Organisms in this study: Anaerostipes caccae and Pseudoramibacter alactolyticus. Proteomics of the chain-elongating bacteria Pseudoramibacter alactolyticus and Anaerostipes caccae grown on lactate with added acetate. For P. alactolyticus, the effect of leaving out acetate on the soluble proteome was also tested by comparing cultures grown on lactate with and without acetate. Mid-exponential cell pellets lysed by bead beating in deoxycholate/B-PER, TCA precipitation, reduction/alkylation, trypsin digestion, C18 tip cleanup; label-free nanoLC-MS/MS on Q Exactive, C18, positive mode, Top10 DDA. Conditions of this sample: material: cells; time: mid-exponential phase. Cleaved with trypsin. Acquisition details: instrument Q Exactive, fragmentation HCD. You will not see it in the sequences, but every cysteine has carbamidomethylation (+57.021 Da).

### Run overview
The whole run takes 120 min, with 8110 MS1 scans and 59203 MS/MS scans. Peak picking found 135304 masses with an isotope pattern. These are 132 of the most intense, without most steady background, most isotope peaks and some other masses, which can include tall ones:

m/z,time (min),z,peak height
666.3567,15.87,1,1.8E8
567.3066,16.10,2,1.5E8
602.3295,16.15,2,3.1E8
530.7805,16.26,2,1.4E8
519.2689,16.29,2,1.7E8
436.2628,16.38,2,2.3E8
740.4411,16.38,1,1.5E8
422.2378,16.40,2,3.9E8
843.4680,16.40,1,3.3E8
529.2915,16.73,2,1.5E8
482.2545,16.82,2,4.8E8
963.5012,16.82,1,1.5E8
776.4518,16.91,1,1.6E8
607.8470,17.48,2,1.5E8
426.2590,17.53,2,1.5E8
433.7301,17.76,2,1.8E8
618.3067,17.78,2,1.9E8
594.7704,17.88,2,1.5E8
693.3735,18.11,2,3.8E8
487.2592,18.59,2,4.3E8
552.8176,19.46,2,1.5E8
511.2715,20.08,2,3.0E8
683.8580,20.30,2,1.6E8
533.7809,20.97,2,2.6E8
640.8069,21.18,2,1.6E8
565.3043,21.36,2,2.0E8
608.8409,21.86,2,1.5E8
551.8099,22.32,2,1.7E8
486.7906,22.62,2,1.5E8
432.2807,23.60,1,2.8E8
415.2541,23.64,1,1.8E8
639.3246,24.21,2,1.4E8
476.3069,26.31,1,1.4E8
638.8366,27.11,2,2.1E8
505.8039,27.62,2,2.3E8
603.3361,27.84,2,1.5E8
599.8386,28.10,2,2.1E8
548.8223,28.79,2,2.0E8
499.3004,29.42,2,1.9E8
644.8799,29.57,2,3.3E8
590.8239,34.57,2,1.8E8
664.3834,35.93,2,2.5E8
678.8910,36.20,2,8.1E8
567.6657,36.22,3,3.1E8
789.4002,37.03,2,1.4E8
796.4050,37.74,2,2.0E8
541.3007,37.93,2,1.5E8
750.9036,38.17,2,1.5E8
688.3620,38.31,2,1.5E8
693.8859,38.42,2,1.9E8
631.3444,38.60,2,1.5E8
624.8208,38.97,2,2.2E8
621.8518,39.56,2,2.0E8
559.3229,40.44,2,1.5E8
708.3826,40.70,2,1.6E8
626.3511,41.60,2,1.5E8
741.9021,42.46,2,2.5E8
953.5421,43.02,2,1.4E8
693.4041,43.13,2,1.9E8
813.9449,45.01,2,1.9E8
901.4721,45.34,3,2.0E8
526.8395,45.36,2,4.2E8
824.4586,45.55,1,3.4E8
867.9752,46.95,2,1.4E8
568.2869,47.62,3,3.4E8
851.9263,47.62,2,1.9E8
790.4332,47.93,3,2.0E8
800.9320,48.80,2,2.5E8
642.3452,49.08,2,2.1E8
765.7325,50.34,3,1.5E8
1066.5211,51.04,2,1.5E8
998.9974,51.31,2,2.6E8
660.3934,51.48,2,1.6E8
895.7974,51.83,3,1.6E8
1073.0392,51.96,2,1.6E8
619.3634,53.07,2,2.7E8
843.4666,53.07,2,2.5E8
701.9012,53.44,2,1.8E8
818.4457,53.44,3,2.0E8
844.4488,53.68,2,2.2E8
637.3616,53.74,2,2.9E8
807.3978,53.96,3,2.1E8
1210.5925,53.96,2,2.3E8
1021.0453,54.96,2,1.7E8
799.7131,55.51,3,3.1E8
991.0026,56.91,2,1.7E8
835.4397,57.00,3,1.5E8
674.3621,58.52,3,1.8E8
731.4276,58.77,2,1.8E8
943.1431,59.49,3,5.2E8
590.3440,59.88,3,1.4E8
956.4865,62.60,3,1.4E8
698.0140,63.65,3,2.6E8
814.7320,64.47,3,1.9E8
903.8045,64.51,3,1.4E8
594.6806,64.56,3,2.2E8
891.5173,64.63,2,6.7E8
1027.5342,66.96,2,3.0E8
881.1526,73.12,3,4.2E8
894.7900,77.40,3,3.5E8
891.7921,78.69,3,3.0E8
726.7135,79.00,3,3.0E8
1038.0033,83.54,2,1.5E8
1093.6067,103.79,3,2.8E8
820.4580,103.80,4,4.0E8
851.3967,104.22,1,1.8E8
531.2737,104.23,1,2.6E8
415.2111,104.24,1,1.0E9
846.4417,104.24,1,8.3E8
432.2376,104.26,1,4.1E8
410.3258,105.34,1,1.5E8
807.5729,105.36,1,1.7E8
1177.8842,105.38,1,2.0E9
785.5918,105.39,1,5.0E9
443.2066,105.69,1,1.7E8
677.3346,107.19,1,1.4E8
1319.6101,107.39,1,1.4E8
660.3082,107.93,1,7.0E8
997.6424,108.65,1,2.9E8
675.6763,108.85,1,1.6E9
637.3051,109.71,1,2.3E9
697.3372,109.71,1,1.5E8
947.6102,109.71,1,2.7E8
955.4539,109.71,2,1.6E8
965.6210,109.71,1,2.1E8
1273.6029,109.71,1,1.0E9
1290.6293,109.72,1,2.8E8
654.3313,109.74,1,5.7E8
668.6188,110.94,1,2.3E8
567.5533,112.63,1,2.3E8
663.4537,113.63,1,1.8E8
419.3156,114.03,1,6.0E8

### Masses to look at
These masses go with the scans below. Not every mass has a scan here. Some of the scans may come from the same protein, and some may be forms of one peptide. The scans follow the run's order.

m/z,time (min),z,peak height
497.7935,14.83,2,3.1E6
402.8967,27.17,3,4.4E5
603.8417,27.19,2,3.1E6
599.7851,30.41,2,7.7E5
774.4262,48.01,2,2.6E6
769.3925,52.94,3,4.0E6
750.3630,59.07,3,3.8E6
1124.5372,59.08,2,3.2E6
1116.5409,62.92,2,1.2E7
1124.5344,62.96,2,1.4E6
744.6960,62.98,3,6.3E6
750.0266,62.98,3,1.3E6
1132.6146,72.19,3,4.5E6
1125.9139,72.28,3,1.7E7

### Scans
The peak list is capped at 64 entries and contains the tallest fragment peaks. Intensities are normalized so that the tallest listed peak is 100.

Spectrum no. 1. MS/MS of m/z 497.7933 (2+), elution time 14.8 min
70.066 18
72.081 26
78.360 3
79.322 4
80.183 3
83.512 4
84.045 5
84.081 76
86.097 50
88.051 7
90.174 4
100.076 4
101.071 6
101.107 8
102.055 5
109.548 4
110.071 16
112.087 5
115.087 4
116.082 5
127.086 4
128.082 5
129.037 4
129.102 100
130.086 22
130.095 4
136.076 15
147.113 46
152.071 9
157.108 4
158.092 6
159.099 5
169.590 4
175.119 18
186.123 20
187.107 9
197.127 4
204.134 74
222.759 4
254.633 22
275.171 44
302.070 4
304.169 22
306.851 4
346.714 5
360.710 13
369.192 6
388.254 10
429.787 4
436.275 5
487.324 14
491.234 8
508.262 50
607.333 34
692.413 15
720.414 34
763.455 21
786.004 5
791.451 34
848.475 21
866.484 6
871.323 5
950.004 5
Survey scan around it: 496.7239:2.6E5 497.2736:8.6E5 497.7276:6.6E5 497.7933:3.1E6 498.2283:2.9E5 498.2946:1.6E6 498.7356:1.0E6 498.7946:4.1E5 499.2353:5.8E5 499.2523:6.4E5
Interpreted peaks:
- y1, 147.113
- y2, 204.134
- y3, 275.171
- y4, 388.254
- y5, 487.324
- b4, 508.262
- b4++, 254.633
- b5, 607.333
- b5++, 304.169
- b6, 720.414
- b6++, 360.710
- b7, 791.451
- b8, 848.475
- y1-H2O, 129.102
- y1-NH3, 130.086
- y2-H2O, 186.123
- y2-NH3, 187.107
- b4-NH3, 491.234
- a7, 763.455
- imm V, 72.081
- imm K-NH3, 84.081
- imm L/I, 86.097
- imm K, 101.107
- imm H, 110.071
- imm R-NH3, 112.087
Peptide call: RVHDVLAGK - confident, 99%
Protein: phosphoenolpyruvate--glycerone phosphotransferase (dhaK, E6MJW8)

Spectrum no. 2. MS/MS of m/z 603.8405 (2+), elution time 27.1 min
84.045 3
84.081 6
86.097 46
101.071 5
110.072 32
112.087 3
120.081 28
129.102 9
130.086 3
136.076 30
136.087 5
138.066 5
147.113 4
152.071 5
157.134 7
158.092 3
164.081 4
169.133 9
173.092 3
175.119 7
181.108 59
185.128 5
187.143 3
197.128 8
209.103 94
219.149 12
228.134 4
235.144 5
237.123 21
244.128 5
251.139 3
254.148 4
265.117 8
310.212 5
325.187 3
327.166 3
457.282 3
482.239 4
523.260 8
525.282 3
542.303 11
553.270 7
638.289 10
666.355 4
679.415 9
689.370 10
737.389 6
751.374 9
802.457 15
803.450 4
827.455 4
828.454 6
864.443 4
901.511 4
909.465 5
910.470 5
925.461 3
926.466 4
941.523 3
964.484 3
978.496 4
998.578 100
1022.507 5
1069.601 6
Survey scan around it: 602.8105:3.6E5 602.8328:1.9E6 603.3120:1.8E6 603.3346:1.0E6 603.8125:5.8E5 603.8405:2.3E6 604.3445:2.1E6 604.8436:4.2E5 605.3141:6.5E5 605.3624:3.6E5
Interpreted peaks:
- y1, 175.119
- y5, 542.303
- y6, 689.370
- y7, 802.457
- y9, 998.578
- b2, 209.103
- y1-NH3, 158.092
- y5-NH3, 525.282
- a2, 181.108
- internal PV-CO, 169.133
- internal PV, 197.128
- internal PVL, 310.212
- internal PVLF, 457.282
- imm L/I, 86.097
- imm H, 110.072
- imm R-NH3, 112.087
- imm F, 120.081
Peptide call: HAPVLFPNVGR - confident, 99%
Protein: Aldose 1-epimerase (HMP0721_0098, E6MDL6)

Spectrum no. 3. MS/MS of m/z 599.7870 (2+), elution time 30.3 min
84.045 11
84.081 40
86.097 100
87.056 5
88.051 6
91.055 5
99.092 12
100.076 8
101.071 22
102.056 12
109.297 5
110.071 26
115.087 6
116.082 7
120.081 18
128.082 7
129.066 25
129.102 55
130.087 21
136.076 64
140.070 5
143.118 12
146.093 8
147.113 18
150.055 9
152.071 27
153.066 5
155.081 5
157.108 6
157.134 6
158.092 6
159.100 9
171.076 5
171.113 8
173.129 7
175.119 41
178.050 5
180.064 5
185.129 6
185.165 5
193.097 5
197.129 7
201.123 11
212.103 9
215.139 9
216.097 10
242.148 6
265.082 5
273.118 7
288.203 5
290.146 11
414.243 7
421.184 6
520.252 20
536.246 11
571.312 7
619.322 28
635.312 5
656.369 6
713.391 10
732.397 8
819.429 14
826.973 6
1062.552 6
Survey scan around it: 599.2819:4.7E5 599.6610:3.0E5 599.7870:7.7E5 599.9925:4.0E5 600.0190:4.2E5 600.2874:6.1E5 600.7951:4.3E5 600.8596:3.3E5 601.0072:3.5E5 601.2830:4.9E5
Interpreted peaks: -
Peptide call: none found

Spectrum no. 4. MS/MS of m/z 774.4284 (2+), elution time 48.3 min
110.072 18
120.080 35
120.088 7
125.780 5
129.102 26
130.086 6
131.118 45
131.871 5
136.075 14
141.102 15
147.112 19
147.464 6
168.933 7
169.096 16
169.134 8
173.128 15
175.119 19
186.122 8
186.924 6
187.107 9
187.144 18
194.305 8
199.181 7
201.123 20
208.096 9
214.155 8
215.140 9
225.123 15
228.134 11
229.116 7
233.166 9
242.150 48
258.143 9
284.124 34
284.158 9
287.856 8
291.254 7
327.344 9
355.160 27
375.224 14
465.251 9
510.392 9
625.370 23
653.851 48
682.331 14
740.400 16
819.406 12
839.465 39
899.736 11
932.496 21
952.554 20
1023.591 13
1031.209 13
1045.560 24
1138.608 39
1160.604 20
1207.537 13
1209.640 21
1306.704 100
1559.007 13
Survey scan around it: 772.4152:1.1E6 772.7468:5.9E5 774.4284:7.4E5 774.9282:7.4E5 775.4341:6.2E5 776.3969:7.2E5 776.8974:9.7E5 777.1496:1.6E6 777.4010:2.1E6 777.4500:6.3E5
Interpreted peaks:
- y1, 147.112
- y3, 375.224
- y5, 625.370
- y6, 740.400
- y7, 839.465
- y8, 952.554
- y9, 1023.591
- y10, 1138.608
- y11, 1209.640
- y12, 1306.704
- y12++, 653.851
- b2, 242.150
- y1-H2O, 129.102
- y1-NH3, 130.086
- b2-NH3, 225.123
- a2, 214.155
- internal PA-CO, 141.102
- internal PA, 169.096
- internal LD-CO, 201.123
- internal LD, 229.116
- internal PAD, 284.124
- internal PADA, 355.160
- imm H, 110.072
Peptide call: LQPADAIVDHLLDK - confident, 99%
Protein: phosphoenolpyruvate--glycerone phosphotransferase (dhaK, E6MJW8)

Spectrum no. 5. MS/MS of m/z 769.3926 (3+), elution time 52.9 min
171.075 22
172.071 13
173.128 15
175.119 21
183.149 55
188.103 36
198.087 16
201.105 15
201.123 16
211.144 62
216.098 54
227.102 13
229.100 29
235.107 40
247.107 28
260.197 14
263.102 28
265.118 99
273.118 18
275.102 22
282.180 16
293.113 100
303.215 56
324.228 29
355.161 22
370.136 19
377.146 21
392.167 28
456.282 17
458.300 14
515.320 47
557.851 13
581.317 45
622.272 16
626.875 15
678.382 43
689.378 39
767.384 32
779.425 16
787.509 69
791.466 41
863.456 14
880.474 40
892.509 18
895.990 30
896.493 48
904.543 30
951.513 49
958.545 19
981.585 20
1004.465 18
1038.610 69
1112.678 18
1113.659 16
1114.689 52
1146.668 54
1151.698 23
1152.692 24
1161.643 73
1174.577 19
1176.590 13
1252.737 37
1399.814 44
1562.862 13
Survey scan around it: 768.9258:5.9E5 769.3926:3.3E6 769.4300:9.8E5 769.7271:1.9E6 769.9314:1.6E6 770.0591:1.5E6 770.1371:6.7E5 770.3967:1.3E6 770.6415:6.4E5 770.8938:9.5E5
Interpreted peaks:
- y2, 260.197
- y7, 787.509
- y9, 981.585
- y10, 1038.610
- y11, 1151.698
- y12, 1252.737
- y12++, 626.875
- y13, 1399.814
- y14, 1562.862
- y16++, 895.990
- b2, 216.098
- b3, 273.118
- y17-H2O++, 951.513
- b2-H2O, 198.087
- b4-NH3, 370.136
- a2, 188.103
- internal PMY, 392.167
- y16++ isotope, 896.493
- y11 isotope, 1152.692
Peptide call: NTGNEPMYFTIGGHPAFVLLK - confident, 99%
Protein: Aldose 1-epimerase (HMP0721_0098, E6MDL6)

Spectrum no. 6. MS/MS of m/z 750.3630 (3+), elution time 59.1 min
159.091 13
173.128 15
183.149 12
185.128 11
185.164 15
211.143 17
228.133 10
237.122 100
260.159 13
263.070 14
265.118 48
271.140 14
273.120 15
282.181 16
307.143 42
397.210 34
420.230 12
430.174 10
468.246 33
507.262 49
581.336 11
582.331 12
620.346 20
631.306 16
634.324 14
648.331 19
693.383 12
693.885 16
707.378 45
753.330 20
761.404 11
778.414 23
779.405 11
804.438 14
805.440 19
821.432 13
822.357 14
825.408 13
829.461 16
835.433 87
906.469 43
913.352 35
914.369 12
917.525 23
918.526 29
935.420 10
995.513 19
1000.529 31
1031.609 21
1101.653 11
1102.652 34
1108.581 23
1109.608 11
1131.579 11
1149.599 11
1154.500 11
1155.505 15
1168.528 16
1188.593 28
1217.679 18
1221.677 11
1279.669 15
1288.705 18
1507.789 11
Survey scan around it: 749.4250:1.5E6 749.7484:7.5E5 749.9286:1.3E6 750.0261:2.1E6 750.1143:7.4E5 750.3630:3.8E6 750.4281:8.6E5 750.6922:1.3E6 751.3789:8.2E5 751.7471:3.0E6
Interpreted peaks:
- y2, 307.143
- y3, 420.230
- y4, 507.262
- y5, 620.346
- y6, 707.378
- y7, 778.414
- y8, 835.433
- y9, 906.469
- y11, 1168.528
- b2, 265.118
- b6, 648.331
- b6-NH3, 631.306
- a2, 237.122
- internal VGN, 271.140
Peptide call: TYVGNIMTSLDM[Oxidation]AGASISLCK isolated at M+1 - probable, 95%
Protein: phosphoenolpyruvate--glycerone phosphotransferase (dhaK, E6MJW8)

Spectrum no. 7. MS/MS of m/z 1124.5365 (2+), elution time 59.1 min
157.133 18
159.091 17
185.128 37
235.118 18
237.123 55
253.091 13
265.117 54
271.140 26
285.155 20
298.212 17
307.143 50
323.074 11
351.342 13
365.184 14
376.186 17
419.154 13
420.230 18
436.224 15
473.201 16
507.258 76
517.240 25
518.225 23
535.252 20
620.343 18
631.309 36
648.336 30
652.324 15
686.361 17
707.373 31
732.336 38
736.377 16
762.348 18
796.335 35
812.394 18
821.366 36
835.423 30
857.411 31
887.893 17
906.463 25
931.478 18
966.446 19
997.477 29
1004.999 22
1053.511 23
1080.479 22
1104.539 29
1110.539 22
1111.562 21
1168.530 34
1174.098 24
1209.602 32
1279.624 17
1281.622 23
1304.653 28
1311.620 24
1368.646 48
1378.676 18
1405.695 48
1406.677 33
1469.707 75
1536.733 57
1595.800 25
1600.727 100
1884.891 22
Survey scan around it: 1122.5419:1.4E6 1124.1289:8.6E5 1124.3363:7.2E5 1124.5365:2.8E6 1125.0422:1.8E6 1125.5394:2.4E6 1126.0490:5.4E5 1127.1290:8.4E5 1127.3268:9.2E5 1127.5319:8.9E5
Interpreted peaks:
- y2, 307.143
- y3, 420.230
- y4, 507.258
- y5, 620.343
- y6, 707.373
- y8, 835.423
- y9, 906.463
- y10, 1053.511
- y11, 1168.530
- y12, 1281.622
- y13, 1368.646
- y14, 1469.707
- y15, 1600.727
- y16++, 857.411
- y18, 1884.891
- b2, 265.117
- b5, 535.252
- b6, 648.336
- y11-CH4SO, 1104.539
- y13-CH4SO, 1304.653
- y14-CH4SO, 1405.695
- y15-CH4SO, 1536.733
- b5-H2O, 517.240
- b5-NH3, 518.225
- b6-NH3, 631.309
- b7-NH3, 762.348
- a2, 237.123
- internal VGN, 271.140
- internal GNI, 285.155
Peptide call: TYVGNIMTSLDM[Oxidation]AGASISLCK - confident, 99%
Protein: phosphoenolpyruvate--glycerone phosphotransferase (dhaK, E6MJW8)

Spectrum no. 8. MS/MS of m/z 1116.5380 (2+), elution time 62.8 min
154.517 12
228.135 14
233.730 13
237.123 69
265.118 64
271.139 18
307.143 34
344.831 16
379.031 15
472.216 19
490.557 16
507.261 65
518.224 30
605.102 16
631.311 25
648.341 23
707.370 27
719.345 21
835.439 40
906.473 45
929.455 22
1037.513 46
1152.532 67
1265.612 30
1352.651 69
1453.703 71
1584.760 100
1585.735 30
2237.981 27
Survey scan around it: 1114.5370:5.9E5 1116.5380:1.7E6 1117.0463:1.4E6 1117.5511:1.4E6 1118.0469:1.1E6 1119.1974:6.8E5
Relative to scan 7, this peptide measures about 16.00 Da lighter. Recurring here: that scan's b2, b6, y2, y4, y6, y8 and y9. Shifted by that mass: scan 7's y10 to 1037.513, y11 to 1152.532, y12 to 1265.612, y13 to 1352.651, y14 to 1453.703.
Interpreted peaks:
- y2, 307.143
- y4, 507.261
- y6, 707.370
- y8, 835.439
- y9, 906.473
- y10, 1037.513
- y11, 1152.532
- y12, 1265.612
- y13, 1352.651
- y14, 1453.703
- y15, 1584.760
- b2, 265.118
- b6, 648.341
- b5-NH3, 518.224
- b6-NH3, 631.311
- a2, 237.123
- internal NI, 228.135
- internal VGN, 271.139
Peptide call: TYVGNIMTSLDMAGASISLCK - confident, 99%
Protein: phosphoenolpyruvate--glycerone phosphotransferase (dhaK, E6MJW8)

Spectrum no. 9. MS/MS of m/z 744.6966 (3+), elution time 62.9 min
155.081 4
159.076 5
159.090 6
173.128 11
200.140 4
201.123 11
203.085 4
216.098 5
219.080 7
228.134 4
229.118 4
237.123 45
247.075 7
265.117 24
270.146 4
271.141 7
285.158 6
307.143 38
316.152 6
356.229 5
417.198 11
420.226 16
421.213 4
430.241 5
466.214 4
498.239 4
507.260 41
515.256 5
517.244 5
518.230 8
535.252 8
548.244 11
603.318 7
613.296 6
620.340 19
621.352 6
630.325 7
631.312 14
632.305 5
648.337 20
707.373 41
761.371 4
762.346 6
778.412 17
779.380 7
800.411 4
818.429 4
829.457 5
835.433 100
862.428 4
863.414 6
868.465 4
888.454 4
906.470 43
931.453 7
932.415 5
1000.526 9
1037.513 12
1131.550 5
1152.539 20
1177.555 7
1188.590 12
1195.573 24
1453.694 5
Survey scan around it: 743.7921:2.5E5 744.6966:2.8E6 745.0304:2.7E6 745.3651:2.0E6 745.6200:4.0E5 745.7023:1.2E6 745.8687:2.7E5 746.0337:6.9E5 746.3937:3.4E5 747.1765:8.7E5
The same neutral mass as scan 8, in a different charge state and at about the same time. Shared peaks include scan 8's y2, y4, y6, y8, y9, y10, y11 and y14.
Interpreted peaks:
- y2, 307.143
- y3, 420.226
- y4, 507.260
- y5, 620.340
- y6, 707.373
- y7, 778.412
- y8, 835.433
- y9, 906.470
- y10, 1037.513
- y11, 1152.539
- y14, 1453.694
- b2, 265.117
- b4, 421.213
- b5, 535.252
- b6, 648.337
- b7, 779.380
- b11, 1195.573
- y5-NH3, 603.318
- y9-H2O, 888.454
- b5-H2O, 517.244
- b5-NH3, 518.230
- b6-H2O, 630.325
- b6-NH3, 631.312
- b7-H2O, 761.371
- b7-NH3, 762.346
- b11-H2O, 1177.555
- a2, 237.123
- internal AS, 159.076
- internal SL-CO, 173.128
- internal NI-CO, 200.140
- internal SL, 201.123
- internal MA, 203.085
- internal GAS, 216.098
- internal DM-CO, 219.080
- internal NI, 228.134
- internal LD, 229.118
- internal DM, 247.075
- internal VGN, 271.141
- internal GNI, 285.158
- internal SLD, 316.152
- internal TSLD, 417.198
Peptide call: TYVGNIMTSLDMAGASISLCK - confident, 99%
Protein: phosphoenolpyruvate--glycerone phosphotransferase (dhaK, E6MJW8)

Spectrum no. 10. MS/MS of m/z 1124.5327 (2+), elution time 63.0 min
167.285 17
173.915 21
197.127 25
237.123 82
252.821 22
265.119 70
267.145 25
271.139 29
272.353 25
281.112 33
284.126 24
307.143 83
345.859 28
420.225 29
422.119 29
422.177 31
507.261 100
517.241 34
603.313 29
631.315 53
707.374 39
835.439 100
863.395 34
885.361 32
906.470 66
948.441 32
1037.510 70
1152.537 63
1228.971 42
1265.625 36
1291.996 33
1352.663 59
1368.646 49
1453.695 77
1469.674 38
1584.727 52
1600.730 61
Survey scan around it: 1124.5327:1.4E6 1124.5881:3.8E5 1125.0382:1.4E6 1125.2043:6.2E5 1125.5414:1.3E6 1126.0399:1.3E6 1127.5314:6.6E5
Same precursor as scan 7, but 4 min later. A modification may sit on another residue here, which would move the fragments between the two sites. The peaks in common include that scan's b2, y2, y3, y4, y6, y8, y9 and y15.
Interpreted peaks:
- y2, 307.143
- y3, 420.225
- y4, 507.261
- y6, 707.374
- y8, 835.439
- y9, 906.470
- y10, 1037.510
- y11, 1152.537
- y12, 1265.625
- y13, 1352.663
- y14, 1453.695
- y15, 1600.730
- b2, 265.119
- y5-NH3, 603.313
- b5-H2O, 517.241
- b6-NH3, 631.315
- a2, 237.123
- internal VGN, 271.139
Peptide call: TYVGNIM[Oxidation]TSLDMAGASISLCK - confident, 99%
Protein: phosphoenolpyruvate--glycerone phosphotransferase (dhaK, E6MJW8)

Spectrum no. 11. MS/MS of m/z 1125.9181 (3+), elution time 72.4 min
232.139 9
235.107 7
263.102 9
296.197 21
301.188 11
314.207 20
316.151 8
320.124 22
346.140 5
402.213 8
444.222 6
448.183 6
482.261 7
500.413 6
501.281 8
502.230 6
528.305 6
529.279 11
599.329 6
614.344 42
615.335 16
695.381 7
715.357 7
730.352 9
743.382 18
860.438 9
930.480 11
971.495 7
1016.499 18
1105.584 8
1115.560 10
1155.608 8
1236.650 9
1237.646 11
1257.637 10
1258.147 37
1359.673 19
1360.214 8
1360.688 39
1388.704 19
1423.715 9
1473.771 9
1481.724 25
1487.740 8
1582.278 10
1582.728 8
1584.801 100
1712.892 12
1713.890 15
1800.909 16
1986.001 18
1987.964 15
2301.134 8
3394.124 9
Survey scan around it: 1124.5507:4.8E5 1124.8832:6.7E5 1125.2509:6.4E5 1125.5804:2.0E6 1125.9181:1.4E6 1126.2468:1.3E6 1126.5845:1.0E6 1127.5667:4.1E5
Interpreted peaks:
- y2, 232.139
- y5, 614.344
- y6, 743.382
- y8, 1016.499
- y9, 1115.560
- y11, 1359.673
- y13, 1487.740
- y14, 1584.801
- y15, 1712.892
- y17, 1986.001
- y22++, 1257.637
- y26++, 1423.715
- b3, 314.207
- b5, 528.305
- b6, 599.329
- b9, 860.438
- b14, 1388.704
- b3-H2O, 296.197
- b8-H2O, 695.381
- internal TVD, 316.151
- internal WSK, 402.213
- internal GIWS, 444.222
- internal VCLE, 502.230
- internal PNFGI, 529.279
- internal PNFGIW, 715.357
- y22++ isotope, 1258.147
- y11 isotope, 1360.688
- y15 isotope, 1713.890
Peptide call: LVTVDAGGFPNFGIWSKPGAPFVCLEPWVGR isolated at M+2 - likely, 80%; or LVTVDAGGFPN[Deamidated]FGIWSKPGAPFVCLEPWVGR isolated at M+1 - unlikely, 10%
Protein: Aldose 1-epimerase (HMP0721_0098, E6MDL6)

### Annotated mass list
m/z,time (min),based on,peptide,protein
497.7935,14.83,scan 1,RVHDVLAGK,dhaK
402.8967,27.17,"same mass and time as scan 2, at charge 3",HAPVLFPNVGR,Aldose 1-epimerase (E6MDL6)
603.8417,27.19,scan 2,HAPVLFPNVGR,Aldose 1-epimerase (E6MDL6)
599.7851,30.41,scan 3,unlabelled,-
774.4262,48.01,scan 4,LQPADAIVDHLLDK,dhaK
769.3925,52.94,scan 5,NTGNEPMYFTIGGHPAFVLLK,Aldose 1-epimerase (E6MDL6)
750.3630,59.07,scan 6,TYVGNIMTSLDM[Oxidation]AGASISLCK isolated at M+1,dhaK
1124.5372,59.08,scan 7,TYVGNIMTSLDM[Oxidation]AGASISLCK,dhaK
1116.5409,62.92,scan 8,TYVGNIMTSLDMAGASISLCK,dhaK
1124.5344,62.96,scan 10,TYVGNIM[Oxidation]TSLDMAGASISLCK,dhaK
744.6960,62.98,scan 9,TYVGNIMTSLDMAGASISLCK,dhaK
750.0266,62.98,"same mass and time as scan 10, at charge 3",TYVGNIM[Oxidation]TSLDMAGASISLCK,dhaK
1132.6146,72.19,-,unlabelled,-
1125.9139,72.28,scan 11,LVTVDAGGFPNFGIWSKPGAPFVCLEPWVGR isolated at M+2 (uncertain),Aldose 1-epimerase (E6MDL6)

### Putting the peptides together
- Scans 1, 4, 6, 7, 8, 9 and 10: 3 peptides of phosphoenolpyruvate--glycerone phosphotransferase (dhaK, E6MJW8). These scans cover residues 226-239, 274-282 and 289-309 of its 330 residues.
- Scans 2, 5 and 11: 3 peptides of Aldose 1-epimerase (HMP0721_0098, E6MDL6). These scans cover residues 46-56, 131-151 and 230-260 of its 293 residues.